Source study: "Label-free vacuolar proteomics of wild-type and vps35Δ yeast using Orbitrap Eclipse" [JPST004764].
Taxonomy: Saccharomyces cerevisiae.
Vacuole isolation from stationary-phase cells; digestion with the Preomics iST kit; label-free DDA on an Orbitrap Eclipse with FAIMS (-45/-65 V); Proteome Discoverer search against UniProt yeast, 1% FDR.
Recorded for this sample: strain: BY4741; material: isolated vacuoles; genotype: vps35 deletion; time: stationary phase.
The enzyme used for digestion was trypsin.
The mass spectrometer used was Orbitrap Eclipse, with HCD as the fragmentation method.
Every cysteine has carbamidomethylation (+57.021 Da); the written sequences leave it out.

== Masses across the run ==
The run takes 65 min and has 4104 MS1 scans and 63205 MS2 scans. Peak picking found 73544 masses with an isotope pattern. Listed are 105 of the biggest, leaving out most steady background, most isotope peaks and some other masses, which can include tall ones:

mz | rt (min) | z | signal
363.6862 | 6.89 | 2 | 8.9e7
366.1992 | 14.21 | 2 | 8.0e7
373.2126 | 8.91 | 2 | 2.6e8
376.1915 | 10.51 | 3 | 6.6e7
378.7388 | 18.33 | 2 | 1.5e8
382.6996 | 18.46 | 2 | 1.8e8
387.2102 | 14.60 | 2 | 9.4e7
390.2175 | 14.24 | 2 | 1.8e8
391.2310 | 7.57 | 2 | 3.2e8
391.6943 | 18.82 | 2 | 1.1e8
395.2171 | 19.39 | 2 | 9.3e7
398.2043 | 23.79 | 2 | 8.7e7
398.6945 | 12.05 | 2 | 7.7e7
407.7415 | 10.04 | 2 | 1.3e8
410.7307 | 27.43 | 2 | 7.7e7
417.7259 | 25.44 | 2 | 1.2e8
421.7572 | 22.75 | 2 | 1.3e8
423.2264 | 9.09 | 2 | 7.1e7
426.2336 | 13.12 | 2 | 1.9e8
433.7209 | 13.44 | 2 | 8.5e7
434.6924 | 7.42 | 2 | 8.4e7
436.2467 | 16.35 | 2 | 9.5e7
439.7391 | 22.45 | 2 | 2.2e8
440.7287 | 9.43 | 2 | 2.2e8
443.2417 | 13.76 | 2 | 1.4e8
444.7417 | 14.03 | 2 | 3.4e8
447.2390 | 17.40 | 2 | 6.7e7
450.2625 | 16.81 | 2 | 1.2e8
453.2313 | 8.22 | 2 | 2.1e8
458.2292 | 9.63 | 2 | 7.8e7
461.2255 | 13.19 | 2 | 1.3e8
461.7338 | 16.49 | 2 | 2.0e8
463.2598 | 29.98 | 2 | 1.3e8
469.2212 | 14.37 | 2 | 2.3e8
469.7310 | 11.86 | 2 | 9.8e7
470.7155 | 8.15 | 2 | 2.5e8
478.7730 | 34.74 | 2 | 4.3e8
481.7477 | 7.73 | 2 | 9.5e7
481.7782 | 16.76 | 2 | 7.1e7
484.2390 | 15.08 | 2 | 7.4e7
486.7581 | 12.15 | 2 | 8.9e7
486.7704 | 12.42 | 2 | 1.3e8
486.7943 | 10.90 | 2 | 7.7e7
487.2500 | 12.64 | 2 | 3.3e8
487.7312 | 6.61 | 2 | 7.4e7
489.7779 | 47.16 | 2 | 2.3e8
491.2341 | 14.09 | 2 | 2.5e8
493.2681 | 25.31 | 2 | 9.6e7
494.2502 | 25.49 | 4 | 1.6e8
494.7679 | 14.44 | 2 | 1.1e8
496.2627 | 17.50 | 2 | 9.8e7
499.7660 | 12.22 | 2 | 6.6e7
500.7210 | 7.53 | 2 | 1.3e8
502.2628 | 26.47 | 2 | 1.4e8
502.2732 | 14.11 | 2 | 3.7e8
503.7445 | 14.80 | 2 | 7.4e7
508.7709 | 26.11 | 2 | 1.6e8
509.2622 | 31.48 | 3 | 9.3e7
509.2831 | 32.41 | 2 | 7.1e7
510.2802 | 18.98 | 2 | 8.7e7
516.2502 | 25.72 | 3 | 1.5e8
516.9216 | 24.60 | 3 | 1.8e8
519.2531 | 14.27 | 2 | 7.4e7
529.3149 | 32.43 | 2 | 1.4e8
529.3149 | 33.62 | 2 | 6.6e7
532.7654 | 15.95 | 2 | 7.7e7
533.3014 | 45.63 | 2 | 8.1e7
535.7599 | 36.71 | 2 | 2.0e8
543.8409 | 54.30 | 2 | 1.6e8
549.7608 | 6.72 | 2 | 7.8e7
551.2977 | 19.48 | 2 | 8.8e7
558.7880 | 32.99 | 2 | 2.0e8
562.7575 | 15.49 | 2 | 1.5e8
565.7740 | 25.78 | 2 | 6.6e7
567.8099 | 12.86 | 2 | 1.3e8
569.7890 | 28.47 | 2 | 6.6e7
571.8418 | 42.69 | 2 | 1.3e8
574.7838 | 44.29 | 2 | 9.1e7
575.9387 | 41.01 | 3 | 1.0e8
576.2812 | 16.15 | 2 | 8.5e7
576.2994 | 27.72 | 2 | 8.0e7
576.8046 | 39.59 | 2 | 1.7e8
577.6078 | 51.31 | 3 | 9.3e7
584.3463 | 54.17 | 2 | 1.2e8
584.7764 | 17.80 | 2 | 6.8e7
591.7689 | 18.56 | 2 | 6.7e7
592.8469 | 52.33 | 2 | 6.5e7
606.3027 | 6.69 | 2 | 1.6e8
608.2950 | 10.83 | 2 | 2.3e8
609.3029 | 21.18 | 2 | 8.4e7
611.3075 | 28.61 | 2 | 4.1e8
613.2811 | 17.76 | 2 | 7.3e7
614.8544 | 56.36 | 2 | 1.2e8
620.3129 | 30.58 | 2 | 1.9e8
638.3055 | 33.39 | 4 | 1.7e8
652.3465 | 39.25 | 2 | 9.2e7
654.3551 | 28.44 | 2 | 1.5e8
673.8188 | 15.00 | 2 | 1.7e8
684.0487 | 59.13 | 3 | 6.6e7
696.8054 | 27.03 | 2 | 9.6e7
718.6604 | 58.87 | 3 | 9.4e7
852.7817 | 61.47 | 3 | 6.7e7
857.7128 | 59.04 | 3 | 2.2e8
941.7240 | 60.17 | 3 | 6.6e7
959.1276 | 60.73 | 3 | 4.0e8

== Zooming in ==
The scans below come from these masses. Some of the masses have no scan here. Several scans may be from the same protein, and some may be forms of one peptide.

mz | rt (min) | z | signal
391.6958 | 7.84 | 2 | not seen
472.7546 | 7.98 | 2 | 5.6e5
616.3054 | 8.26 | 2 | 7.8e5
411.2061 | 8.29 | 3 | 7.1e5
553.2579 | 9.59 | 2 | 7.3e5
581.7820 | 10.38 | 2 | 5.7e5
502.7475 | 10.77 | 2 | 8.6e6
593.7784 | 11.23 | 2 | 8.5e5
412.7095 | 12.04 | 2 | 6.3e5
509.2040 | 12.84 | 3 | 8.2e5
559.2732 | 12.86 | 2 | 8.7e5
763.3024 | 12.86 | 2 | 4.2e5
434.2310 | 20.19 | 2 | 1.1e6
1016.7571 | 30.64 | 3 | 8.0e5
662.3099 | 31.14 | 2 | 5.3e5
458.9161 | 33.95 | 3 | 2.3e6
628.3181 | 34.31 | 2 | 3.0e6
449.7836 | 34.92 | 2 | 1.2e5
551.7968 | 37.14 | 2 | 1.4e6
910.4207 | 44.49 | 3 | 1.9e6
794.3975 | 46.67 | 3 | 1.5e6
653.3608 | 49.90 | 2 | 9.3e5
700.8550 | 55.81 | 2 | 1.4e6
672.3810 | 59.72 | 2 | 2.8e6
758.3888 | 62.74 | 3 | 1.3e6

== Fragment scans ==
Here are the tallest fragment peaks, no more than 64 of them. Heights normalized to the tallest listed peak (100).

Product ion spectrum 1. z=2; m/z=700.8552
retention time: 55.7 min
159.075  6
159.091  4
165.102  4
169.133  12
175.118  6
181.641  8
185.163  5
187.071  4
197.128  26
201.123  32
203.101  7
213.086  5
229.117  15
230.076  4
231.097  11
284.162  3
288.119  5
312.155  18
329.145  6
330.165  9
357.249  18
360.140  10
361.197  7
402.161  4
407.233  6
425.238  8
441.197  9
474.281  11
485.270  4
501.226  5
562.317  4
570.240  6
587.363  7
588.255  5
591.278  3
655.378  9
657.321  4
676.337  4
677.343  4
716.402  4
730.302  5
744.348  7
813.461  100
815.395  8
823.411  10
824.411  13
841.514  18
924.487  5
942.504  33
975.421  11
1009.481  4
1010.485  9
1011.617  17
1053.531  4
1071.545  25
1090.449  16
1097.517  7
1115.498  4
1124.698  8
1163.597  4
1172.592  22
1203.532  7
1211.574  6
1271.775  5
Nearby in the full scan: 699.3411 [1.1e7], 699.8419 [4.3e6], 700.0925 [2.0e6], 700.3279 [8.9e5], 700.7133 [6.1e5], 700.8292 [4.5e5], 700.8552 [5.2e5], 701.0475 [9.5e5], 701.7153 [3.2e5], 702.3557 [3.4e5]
Top candidate: DLTEEPEILWR
Confidence in the match: 99%
Fragment annotation:
175.118	y1
361.197	y2
474.281	y3
587.363	y4
716.402	y5
813.461	y6
407.233	y6^2+
942.504	y7
1071.545	y8
1172.592	y9
229.117	b2
330.165	b3
924.487	y7-H2O
1053.531	y8-H2O
312.155	b3-H2O
441.197	b4-H2O
570.240	b5-H2O
201.123	a2
203.101	int(TE-CO)
213.086	int(TE-H2O)
231.097	int(TE)
360.140	int(TEE)
159.091	W immonium

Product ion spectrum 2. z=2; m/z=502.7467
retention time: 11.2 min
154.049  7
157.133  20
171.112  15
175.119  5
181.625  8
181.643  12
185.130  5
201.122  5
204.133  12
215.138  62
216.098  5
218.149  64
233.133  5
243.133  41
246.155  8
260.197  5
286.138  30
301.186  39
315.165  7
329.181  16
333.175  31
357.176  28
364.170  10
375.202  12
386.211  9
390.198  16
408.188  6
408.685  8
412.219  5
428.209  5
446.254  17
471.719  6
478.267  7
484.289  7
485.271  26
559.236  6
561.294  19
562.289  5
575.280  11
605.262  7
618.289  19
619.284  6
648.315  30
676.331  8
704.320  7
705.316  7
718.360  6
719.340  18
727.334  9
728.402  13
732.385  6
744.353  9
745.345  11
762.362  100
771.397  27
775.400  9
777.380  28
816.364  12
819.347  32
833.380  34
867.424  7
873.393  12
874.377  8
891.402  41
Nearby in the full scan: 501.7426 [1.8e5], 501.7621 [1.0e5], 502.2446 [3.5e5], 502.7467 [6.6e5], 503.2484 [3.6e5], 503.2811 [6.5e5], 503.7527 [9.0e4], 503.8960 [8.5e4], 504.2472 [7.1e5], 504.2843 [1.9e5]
Top candidate: LENSDLEGK
Confidence in the match: 99%
Fragment annotation:
204.133	y2
333.175	y3
446.254	y4
648.315	y6
762.362	y7
891.402	y8
243.133	b2
357.176	b3
559.236	b5
315.165	y3-H2O
744.353	y7-H2O
873.393	y8-H2O
874.377	y8-NH3
215.138	a2
329.181	a3
Another precursor seems to contribute: AVNTGMEPGK (2+, m/z 502.25): b2 171.112, y3 301.186, y6 618.289, y7 719.340, y8 833.380

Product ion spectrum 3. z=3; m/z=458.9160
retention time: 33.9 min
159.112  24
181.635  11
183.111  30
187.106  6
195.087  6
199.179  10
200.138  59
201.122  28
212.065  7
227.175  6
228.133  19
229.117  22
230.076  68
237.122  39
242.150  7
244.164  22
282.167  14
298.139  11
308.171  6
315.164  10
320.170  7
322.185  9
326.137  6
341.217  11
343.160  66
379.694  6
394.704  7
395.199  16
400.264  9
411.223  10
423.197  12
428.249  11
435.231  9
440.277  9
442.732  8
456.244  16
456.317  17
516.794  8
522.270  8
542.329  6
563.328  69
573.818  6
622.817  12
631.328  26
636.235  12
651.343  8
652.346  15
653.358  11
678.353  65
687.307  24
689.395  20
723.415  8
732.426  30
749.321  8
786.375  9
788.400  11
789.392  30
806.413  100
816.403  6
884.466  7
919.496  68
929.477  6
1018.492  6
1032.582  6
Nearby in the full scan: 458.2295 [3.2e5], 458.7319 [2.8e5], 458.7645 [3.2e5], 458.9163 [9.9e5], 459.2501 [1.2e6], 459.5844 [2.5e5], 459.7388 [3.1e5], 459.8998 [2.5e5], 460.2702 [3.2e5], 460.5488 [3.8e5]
Top candidate: LDNLLQDYRPK
Confidence in the match: 99%
Fragment annotation:
244.164	y2
400.264	y3
563.328	y4
282.167	y4^2+
678.353	y5
806.413	y6
919.496	y7
1032.582	y8
516.794	y8^2+
573.818	y9^2+
631.328	y10^2+
229.117	b2
343.160	b3
456.244	b4
788.400	y6-H2O
789.392	y6-NH3
394.704	y6-H2O^2+
395.199	y6-NH3^2+
622.817	y10-NH3^2+
326.137	b3-NH3
201.122	a2
315.164	a3
428.249	a4
199.179	int(LL-CO)
200.138	int(NL-CO)
227.175	int(LL)
228.133	int(NL)
230.076	int(DN)
242.150	int(LQ)
320.170	int(YR)
341.217	int(NLL)

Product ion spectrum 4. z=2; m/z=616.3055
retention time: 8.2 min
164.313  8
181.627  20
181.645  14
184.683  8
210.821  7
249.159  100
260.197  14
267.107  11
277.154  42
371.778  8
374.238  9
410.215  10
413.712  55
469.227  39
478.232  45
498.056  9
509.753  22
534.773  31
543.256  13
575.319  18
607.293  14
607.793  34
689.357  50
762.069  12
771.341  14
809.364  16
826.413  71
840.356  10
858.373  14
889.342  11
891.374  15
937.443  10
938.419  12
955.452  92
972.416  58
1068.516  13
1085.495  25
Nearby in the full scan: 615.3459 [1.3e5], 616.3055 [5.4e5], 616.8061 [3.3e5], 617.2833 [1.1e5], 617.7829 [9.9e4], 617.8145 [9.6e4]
Top candidate: YLEHNNSNIK
Confidence in the match: 99%
Fragment annotation:
260.197	y2
374.238	y3
575.319	y5
689.357	y6
826.413	y7
413.712	y7^2+
955.452	y8
478.232	y8^2+
534.773	y9^2+
277.154	b2
543.256	b4
771.341	b6
858.373	b7
972.416	b8
1085.495	b9
937.443	y8-H2O
469.227	y8-H2O^2+
840.356	b7-H2O
249.159	a2
607.793	parent-NH3^2+
267.107	int(EH)

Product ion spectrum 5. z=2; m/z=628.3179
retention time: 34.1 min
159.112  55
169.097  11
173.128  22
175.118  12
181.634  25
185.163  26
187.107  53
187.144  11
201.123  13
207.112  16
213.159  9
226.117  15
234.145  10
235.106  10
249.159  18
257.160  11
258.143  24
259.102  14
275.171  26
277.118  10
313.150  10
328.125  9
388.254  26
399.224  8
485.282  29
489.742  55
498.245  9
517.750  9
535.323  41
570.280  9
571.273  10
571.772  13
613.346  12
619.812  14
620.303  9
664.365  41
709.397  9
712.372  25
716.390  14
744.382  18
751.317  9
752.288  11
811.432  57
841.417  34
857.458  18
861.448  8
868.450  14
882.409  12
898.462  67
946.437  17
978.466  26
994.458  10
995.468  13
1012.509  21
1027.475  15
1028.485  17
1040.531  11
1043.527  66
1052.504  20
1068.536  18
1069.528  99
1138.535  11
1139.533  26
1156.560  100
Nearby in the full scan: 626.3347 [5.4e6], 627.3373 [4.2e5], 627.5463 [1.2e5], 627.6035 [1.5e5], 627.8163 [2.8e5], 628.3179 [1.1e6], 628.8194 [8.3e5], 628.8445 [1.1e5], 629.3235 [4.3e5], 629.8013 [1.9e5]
Top candidate: VSGNSFEFIQK
Confidence in the match: 99%
Fragment annotation:
275.171	y2
388.254	y3
535.323	y4
664.365	y5
811.432	y6
898.462	y7
1012.509	y8
1069.528	y9
1156.560	y10
187.107	b2
257.160	y2-H2O
258.143	y2-NH3
498.245	y8-NH3^2+
1052.504	y9-NH3
1139.533	y10-NH3
169.097	b2-H2O
226.117	b3-H2O
159.112	a2
207.112	int(SF-CO)
235.106	int(SF)
259.102	int(SGN)
277.118	int(FE)
Another precursor seems to contribute: IVGELMQPGGVR (2+, m/z 628.34): y1 175.118, b2 213.159, b4 399.224, y5 485.282, y7 744.382, y8 857.458, y10 1043.527

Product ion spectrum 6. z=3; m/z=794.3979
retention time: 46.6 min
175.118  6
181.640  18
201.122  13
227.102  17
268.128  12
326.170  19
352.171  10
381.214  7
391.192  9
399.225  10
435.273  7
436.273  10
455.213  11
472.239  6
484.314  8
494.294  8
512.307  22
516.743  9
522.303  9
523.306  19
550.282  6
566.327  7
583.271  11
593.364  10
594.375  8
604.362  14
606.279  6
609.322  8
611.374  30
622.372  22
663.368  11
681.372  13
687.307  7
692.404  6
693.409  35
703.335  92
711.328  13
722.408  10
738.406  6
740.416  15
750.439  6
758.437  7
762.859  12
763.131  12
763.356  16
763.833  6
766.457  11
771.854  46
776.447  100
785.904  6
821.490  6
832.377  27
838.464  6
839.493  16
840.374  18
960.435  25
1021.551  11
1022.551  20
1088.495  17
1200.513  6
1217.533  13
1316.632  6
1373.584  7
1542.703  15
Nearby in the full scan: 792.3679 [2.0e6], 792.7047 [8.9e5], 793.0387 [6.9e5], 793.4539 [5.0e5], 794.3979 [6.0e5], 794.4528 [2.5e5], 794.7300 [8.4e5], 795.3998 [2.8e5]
Top candidate: EVPSTILVPEVEQQEPSQSER
Confidence in the match: 98%
Fragment annotation:
175.118	y1
391.192	y3
606.279	y5
703.335	y6
352.171	y6^2+
832.377	y7
960.435	y8
1088.495	y9
1217.533	y10
1542.703	y13
771.854	y13^2+
326.170	b3
740.416	b7
839.493	b8
1200.513	y10-NH3
609.322	b6-H2O
722.408	b7-H2O
201.122	a2
227.102	int(PE)
399.225	int(PSTI)
455.213	int(PEVE)
512.307	int(PSTIL)
583.271	int(PEVEQ)
611.374	int(PSTILV)
711.328	int(PEVEQQ)

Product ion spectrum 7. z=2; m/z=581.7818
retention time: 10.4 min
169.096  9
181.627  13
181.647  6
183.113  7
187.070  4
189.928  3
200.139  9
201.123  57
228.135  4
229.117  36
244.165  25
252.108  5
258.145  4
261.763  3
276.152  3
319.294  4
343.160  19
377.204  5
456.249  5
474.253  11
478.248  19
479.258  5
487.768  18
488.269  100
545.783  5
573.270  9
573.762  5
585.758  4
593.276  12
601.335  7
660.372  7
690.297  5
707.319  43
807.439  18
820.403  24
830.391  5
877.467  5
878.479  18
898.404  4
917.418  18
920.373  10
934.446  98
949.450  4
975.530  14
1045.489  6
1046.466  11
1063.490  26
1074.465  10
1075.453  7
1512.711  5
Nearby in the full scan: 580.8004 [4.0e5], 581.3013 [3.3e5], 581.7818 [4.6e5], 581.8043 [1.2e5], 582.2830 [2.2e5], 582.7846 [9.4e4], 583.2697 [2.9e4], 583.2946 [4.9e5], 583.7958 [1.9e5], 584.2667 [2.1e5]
Top candidate: VENLNDTTEK
Confidence in the match: 99%
Fragment annotation:
276.152	y2
377.204	y3
478.248	y4
593.276	y5
707.319	y6
820.403	y7
934.446	y8
1063.490	y9
229.117	b2
343.160	b3
456.249	b4
258.145	y2-H2O
690.297	y6-NH3
917.418	y8-NH3
1045.489	y9-H2O
1046.466	y9-NH3
201.123	a2
573.270	parent-NH3^2+
200.139	int(NL-CO)
228.135	int(NL)

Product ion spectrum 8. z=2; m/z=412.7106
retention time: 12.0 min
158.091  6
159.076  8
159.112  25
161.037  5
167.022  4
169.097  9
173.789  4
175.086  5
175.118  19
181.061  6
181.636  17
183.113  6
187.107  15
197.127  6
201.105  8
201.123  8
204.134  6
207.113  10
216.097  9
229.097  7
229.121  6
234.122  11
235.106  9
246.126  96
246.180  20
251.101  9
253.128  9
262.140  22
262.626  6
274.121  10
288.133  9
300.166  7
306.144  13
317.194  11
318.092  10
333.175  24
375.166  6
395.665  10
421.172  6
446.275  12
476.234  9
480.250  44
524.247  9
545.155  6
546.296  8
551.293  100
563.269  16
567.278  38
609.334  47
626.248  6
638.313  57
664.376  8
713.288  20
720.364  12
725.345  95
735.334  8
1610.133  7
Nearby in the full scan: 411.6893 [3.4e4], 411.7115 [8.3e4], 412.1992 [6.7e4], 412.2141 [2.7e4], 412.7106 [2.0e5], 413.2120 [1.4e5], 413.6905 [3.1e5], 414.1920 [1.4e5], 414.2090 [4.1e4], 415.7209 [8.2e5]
Top candidate: VSASFADK
Confidence in the match: 99%
Fragment annotation:
262.140	y2
333.175	y3
480.250	y4
567.278	y5
638.313	y6
725.345	y7
187.107	b2
169.097	b2-H2O
159.112	a2
288.133	int(ASF-H2O)
306.144	int(ASF)
421.172	int(SFAD)

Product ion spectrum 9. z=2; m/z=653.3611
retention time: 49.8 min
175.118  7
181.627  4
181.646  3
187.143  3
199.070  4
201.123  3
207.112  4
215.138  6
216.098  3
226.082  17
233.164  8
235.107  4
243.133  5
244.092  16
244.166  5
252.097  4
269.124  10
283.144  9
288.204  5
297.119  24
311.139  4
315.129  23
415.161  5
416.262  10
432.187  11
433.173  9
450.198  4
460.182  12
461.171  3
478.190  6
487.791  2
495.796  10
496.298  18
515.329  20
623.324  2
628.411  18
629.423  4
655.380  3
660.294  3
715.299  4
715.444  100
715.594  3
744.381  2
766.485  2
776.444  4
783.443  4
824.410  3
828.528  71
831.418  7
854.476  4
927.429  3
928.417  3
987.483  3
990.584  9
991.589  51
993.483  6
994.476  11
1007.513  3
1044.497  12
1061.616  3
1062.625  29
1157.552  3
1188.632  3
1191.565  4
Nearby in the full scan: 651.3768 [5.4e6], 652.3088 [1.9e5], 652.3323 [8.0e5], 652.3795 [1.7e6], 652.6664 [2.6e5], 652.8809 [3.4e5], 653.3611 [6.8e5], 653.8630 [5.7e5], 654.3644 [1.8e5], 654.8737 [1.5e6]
Top candidate: ENAYLSIVQLR
Confidence in the match: 99%
Fragment annotation:
175.118	y1
288.204	y2
416.262	y3
515.329	y4
628.411	y5
715.444	y6
828.528	y7
991.589	y8
496.298	y8^2+
1062.625	y9
244.092	b2
315.129	b3
478.190	b4
487.791	y8-NH3^2+
226.082	b2-H2O
297.119	b3-H2O
460.182	b4-H2O
660.294	b6-H2O
216.098	a2
450.198	a4
201.123	int(LS)
207.112	int(AY-CO)
235.107	int(AY)

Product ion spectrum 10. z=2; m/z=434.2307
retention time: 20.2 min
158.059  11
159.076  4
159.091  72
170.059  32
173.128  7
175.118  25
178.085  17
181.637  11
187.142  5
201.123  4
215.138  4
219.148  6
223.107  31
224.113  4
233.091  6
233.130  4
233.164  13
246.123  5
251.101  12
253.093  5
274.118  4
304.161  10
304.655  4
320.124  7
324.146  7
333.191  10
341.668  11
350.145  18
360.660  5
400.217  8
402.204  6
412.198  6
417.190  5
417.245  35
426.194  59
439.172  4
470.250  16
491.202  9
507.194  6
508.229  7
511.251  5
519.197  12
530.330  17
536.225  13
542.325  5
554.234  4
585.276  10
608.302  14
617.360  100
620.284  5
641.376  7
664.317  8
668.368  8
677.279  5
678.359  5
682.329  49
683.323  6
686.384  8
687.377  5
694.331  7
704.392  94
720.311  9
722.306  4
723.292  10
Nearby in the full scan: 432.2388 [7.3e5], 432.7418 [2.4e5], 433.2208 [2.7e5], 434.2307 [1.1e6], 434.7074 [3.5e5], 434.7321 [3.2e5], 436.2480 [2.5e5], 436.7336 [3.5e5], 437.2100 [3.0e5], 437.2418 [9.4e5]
Top candidate: YSSILER
Confidence in the match: 99%
Fragment annotation:
175.118	y1
304.161	y2
417.245	y3
530.330	y4
617.360	y5
704.392	y6
251.101	b2
400.217	y3-NH3
686.384	y6-H2O
233.091	b2-H2O
320.124	b3-H2O
223.107	a2

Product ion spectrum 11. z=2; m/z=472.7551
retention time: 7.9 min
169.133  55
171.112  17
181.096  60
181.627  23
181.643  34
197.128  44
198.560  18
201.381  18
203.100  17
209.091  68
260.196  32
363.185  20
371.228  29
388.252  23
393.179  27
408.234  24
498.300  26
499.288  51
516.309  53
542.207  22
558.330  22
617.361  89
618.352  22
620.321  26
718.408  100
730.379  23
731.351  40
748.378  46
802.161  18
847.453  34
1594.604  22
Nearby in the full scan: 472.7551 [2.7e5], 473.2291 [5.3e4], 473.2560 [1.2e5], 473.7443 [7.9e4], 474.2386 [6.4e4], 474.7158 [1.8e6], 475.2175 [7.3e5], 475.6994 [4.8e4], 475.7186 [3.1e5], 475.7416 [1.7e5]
Top candidate: EPTTQQIK
Confidence in the match: 99%
Fragment annotation:
260.196	y2
388.252	y3
516.309	y4
617.361	y5
718.408	y6
408.234	y7^2+
371.228	y3-NH3
498.300	y4-H2O
499.288	y4-NH3
209.091	b2-H2O
203.100	int(TT)

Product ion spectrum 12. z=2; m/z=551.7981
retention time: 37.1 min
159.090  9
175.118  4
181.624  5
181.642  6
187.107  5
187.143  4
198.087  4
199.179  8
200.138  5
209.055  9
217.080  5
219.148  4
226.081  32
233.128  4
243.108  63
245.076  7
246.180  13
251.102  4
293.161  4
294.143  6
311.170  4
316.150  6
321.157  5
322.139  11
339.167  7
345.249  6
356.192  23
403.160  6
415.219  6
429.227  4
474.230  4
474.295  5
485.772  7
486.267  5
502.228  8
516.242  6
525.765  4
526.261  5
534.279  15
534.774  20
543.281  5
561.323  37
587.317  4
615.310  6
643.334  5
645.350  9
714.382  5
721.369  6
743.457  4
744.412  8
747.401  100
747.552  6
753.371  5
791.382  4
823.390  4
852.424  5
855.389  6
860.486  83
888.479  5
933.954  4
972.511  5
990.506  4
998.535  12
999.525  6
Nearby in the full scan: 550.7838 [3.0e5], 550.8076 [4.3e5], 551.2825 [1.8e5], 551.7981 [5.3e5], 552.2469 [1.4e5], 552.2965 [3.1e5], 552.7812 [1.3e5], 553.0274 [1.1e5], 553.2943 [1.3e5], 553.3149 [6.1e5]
Top candidate: NQLWSEVVK
Confidence in the match: 99%
Fragment annotation:
246.180	y2
345.249	y3
474.295	y4
561.323	y5
747.401	y6
860.486	y7
243.108	b2
356.192	b3
485.772	y8-H2O^2+
486.267	y8-NH3^2+
226.081	b2-NH3
339.167	b3-NH3
543.281	parent-NH3^2+
217.080	int(SE)
316.150	int(SEV)
403.160	int(WSE)
415.219	int(SEVV)
502.228	int(WSEV)
516.242	int(LWSE)
159.090	W immonium

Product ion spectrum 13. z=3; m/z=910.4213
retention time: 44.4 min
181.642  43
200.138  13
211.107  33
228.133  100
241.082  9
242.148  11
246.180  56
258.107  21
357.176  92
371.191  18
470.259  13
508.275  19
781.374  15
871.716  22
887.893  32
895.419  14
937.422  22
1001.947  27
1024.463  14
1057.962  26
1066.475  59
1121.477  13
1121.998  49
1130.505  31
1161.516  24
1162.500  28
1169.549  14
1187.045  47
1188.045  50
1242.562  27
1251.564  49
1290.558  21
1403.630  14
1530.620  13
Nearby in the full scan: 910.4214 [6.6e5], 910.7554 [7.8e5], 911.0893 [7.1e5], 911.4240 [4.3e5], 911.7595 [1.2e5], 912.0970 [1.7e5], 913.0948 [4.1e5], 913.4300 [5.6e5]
Top candidate: VQELQEEVNEQLEHENGSEFDVK
Confidence in the match: 99%
Fragment annotation:
246.180	y2
508.275	y4
781.374	y7
895.419	y8
1024.463	y9
1161.516	y10
1290.558	y11
1403.630	y12
887.893	y15^2+
937.422	y16^2+
1001.947	y17^2+
1066.475	y18^2+
1130.505	y19^2+
1187.045	y20^2+
1251.564	y21^2+
228.133	b2
357.176	b3
470.259	b4
1057.962	y18-NH3^2+
1121.477	y19-H2O^2+
1121.998	y19-NH3^2+
211.107	b2-NH3
200.138	a2
242.148	int(LQ)
258.107	int(QE)
371.191	int(QEL)

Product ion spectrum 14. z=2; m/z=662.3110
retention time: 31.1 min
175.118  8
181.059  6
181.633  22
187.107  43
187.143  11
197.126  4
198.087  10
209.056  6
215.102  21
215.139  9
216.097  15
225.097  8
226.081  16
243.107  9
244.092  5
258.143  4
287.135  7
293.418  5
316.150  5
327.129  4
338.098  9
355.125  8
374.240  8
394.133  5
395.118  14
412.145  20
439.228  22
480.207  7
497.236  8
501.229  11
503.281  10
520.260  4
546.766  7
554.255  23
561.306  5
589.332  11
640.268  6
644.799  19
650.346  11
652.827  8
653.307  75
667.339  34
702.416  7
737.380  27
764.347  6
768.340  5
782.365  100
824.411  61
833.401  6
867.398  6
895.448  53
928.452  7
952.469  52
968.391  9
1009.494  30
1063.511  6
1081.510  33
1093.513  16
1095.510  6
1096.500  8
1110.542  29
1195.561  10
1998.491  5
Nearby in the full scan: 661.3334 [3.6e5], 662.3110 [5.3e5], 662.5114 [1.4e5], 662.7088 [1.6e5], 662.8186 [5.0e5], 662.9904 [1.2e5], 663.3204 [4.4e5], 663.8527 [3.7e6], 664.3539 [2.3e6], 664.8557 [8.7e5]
Top candidate: QNEGIDLDTYR
Confidence in the match: 99%
Fragment annotation:
175.118	y1
439.228	y3
554.255	y4
667.339	y5
782.365	y6
895.448	y7
952.469	y8
1081.510	y9
1195.561	y10
243.107	b2
764.347	y6-H2O
1063.511	y9-H2O
225.097	b2-H2O
226.081	b2-NH3
355.125	b3-NH3
412.145	b4-NH3
653.307	parent-H2O^2+
216.097	int(NE-CO)
244.092	int(NE)

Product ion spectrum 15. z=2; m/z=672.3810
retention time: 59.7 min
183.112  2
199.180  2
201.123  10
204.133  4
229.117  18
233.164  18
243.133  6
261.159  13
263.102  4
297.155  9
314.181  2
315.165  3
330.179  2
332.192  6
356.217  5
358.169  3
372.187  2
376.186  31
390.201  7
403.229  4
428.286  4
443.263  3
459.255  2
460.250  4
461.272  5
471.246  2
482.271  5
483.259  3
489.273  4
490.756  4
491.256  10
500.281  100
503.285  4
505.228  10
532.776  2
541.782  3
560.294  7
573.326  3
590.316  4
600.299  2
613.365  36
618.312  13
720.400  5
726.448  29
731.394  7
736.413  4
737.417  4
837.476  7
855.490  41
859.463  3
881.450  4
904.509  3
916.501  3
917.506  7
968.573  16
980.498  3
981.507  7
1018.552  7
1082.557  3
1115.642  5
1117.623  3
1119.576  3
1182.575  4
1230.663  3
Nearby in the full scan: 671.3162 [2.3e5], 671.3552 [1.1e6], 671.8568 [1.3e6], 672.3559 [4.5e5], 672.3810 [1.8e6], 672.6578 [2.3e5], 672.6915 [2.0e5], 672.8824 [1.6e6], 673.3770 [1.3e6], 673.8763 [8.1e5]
Top candidate: LDFLEIIPAQGK
Confidence in the match: 99%
Fragment annotation:
204.133	y2
332.192	y3
403.229	y4
500.281	y5
613.365	y6
726.448	y7
855.490	y8
968.573	y9
1115.642	y10
1230.663	y11
229.117	b2
376.186	b3
489.273	b4
618.312	b5
731.394	b6
314.181	y3-H2O
315.165	y3-NH3
483.259	y5-NH3
837.476	y8-H2O
600.299	b5-H2O
201.123	a2
461.272	a4
590.316	a5
233.164	int(FL-CO)
243.133	int(LE)
261.159	int(FL)
263.102	int(DF)
297.155	int(PAQ)
356.217	int(LEI)
390.201	int(FLE)
503.285	int(FLEI)
505.228	int(DFLE)
Another precursor seems to contribute: AFGIHPLTTEDIFLGEVR (3+, m/z 672.36): y4 460.250, y6 720.400, b7 736.413, b11 1182.575

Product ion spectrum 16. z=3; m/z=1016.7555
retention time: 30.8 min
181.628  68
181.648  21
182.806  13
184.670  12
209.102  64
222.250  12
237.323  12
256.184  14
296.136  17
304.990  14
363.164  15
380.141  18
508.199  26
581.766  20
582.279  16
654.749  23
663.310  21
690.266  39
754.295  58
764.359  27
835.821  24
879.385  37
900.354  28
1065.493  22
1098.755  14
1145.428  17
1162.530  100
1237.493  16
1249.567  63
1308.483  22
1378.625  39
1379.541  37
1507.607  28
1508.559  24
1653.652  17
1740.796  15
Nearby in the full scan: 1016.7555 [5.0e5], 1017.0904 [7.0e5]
Top candidate: AHSTYSDHDMYAQYESPSVDTGAQMEK
Confidence in the match: 99%
Fragment annotation:
663.310	y6
764.359	y7
879.385	y8
1065.493	y10
1162.530	y11
581.766	y11^2+
1249.567	y12
1378.625	y13
1740.796	y16
209.102	b2
296.136	b3
1145.428	b10
1308.483	b11
654.749	b11^2+
1379.541	b12
690.266	b12^2+
1507.607	b13
754.295	b13^2+
835.821	b14^2+
900.354	b15^2+
1653.652	b14-NH3
363.164	int(YAQ)
380.141	int(YES)
508.199	int(QYES)

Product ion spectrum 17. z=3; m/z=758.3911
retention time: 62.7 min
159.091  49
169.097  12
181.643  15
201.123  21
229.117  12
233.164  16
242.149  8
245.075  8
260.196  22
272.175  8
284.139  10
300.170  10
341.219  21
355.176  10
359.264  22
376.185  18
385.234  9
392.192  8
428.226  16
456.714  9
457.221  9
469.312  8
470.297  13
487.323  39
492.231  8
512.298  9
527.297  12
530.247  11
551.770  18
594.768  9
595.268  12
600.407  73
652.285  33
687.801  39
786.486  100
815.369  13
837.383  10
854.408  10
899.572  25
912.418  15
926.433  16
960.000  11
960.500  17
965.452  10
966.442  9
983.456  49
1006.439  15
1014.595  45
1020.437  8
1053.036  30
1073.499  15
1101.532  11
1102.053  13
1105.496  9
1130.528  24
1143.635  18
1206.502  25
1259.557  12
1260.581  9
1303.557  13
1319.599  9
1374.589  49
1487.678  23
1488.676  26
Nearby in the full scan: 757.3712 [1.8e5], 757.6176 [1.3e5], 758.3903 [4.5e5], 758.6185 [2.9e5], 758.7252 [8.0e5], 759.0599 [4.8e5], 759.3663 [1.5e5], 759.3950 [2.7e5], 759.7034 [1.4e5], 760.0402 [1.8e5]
Top candidate: APWIRDDEFEDLWIQVIK
Confidence in the match: 99%
Fragment annotation:
260.196	y2
359.264	y3
487.323	y4
600.407	y5
786.486	y6
899.572	y7
1014.595	y8
1143.635	y9
960.000	y15^2+
1053.036	y16^2+
169.097	b2
355.176	b3
854.408	b7
983.456	b8
492.231	b8^2+
1130.528	b9
1259.557	b10
1374.589	b11
687.801	b11^2+
1487.678	b12
837.383	b13^2+
469.312	y4-H2O
470.297	y4-NH3
385.234	y6-NH3^2+
965.452	b8-H2O
201.123	int(DL-CO)
229.117	int(DL)
242.149	int(IQ)
245.075	int(DE)
272.175	int(WI-CO)
284.139	int(PW)
300.170	int(WI)
341.219	int(IQV)
428.226	int(WIQ)
527.297	int(WIQV)
159.091	W immonium
960.500	y15^2+ 13C
1488.676	b12 13C

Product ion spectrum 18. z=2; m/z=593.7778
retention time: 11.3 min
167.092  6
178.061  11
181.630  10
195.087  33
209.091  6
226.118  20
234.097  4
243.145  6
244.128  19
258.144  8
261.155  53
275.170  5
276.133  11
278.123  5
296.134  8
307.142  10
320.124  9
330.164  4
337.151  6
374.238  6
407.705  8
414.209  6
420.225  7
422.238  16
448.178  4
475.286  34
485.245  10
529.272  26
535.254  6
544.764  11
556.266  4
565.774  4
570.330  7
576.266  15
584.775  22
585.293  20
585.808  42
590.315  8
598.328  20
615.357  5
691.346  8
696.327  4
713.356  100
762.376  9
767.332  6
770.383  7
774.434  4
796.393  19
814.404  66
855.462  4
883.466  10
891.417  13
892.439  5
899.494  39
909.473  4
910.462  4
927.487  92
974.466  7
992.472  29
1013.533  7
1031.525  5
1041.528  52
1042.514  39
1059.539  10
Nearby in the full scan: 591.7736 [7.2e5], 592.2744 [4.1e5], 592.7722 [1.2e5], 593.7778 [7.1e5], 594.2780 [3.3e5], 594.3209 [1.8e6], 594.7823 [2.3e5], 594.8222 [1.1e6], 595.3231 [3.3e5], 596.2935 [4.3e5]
Top candidate: GHTEAGVDLCK
Confidence in the match: 99%
Fragment annotation:
307.142	y2
420.225	y3
535.254	y4
691.346	y6
762.376	y7
891.417	y8
992.472	y9
195.087	b2
296.134	b3
767.332	b8
974.466	y9-H2O
556.266	y10-H2O^2+
278.123	b3-H2O
167.092	a2
584.775	parent-H2O^2+
Another precursor seems to contribute: RQEAIDTLNK (2+, m/z 594.32): y2 261.155, y3 374.238, b3 414.209, y4 475.286, b4 485.245, y5 590.315, b5 598.328, b6 713.356, y7 774.434, b7 814.404, b8 927.487, y9 1031.525, b9 1041.528

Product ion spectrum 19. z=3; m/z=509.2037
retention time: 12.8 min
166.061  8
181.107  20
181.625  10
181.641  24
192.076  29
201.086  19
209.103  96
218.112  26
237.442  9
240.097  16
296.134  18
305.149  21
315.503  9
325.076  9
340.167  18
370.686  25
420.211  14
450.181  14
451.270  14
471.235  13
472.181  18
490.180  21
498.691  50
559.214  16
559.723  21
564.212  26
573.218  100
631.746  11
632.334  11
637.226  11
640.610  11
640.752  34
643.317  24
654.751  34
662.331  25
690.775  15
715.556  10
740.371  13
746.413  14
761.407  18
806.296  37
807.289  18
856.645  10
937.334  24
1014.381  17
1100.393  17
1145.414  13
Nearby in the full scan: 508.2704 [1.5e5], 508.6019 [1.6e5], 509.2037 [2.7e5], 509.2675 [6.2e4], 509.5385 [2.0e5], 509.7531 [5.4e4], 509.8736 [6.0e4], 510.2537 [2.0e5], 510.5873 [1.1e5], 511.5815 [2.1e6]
Relative to scan 16, the neutral mass is about 1522.66 Da lighter. The peaks in common include that scan's b2, b3, b10 and b11^2+.
Top candidate: AHSTYSDHDMYAQ
Confidence in the match: 99%
Fragment annotation:
218.112	y2
209.103	b2
296.134	b3
450.181	b8^2+
1014.381	b9
1145.414	b10
573.218	b10^2+
654.751	b11^2+
201.086	y2-NH3
498.691	b9-H2O^2+
564.212	b10-H2O^2+
181.107	a2

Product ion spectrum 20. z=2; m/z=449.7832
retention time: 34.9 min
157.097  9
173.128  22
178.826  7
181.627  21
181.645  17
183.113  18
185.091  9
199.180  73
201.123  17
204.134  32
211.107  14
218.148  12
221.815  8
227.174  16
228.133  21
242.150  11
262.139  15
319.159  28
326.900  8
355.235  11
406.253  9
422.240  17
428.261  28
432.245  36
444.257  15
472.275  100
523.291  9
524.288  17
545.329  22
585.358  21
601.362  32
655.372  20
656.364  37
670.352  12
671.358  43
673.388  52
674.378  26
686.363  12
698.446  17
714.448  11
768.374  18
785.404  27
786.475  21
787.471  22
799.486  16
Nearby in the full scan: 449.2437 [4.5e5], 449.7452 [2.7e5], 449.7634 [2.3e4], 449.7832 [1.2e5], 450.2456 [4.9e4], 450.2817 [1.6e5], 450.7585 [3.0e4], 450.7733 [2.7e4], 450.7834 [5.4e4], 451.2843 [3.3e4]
Top candidate: VTIIPLDK
Confidence in the match: 99%
Fragment annotation:
262.139	y2
472.275	y4
585.358	y5
698.446	y6
799.486	y7
201.123	b2
183.113	b2-H2O
173.128	a2

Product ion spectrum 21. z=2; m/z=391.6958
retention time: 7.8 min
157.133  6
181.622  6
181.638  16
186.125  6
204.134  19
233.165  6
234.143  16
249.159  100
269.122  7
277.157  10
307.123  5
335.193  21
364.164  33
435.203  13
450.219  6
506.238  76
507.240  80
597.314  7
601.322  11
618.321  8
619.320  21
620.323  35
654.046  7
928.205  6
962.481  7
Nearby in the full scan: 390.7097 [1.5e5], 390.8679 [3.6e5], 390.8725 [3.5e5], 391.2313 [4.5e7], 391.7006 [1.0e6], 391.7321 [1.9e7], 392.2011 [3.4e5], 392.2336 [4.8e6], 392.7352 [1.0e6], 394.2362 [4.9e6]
Top candidate: YLAACGK
Confidence in the match: 99%
Fragment annotation:
204.134	y2
364.164	y3
435.203	y4
506.238	y5
619.320	y6
277.157	b2
186.125	y2-H2O
249.159	a2

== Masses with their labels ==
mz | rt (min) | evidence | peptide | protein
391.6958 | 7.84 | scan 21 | YLAACGK | MEF1
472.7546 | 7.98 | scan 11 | EPTTQQIK | MEF1
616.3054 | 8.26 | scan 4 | YLEHNNSNIK | SRC1
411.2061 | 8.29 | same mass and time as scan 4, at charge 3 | YLEHNNSNIK | SRC1
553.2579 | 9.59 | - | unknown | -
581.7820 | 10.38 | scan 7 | VENLNDTTEK | SMC2
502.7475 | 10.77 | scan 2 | LENSDLEGK | SMC2
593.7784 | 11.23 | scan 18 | GHTEAGVDLCK | RIB3
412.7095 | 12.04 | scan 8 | VSASFADK | SRC1
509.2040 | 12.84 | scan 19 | AHSTYSDHDMYAQ | FMP45
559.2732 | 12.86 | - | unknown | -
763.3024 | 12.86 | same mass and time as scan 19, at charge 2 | AHSTYSDHDMYAQ | FMP45
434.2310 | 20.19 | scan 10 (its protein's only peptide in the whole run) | YSSILER | DFG10 (rests on one peptide)
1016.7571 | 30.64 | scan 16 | AHSTYSDHDMYAQYESPSVDTGAQMEK | FMP45
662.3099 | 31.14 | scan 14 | QNEGIDLDTYR | SMC2
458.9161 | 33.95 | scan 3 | LDNLLQDYRPK | SRC1
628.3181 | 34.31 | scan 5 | VSGNSFEFIQK | SRC1
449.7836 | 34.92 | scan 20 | VTIIPLDK | SMC2
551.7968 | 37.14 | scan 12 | NQLWSEVVK | SRC1
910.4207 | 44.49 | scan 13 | VQELQEEVNEQLEHENGSEFDVK | SRC1
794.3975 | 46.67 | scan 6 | EVPSTILVPEVEQQEPSQSER | SRC1
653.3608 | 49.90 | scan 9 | ENAYLSIVQLR | SRC1
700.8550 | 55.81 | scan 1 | DLTEEPEILWR | SRC1
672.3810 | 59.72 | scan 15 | LDFLEIIPAQGK | SRC1
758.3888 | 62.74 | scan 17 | APWIRDDEFEDLWIQVIK | SRC1

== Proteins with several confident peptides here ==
- Scans 1, 3, 4, 5, 6, 8, 9, 12, 13, 15 and 17: 11 peptides of Inner nuclear membrane protein SRC1 (SRC1, Q03707). These scans cover residues 298-305, 310-330, 410-432, 494-515, 544-555, 611-639, 759-769 and 783-801 of its 834 residues.
- Scans 2, 7, 14 and 20: 4 peptides of Structural maintenance of chromosomes protein 2 (SMC2, P38989). These scans cover residues 323-332, 576-583, 854-862 and 955-965 of its 1170 residues.
- Scans 11 and 21: 2 peptides of Elongation factor G, mitochondrial (MEF1, P25039). These scans cover residues 301-308 and 601-607 of its 761 residues.
- Scans 16 and 19: 2 peptides of SUR7 family protein FMP45 (FMP45, Q07651). These scans cover residues 215-241 of its 309 residues.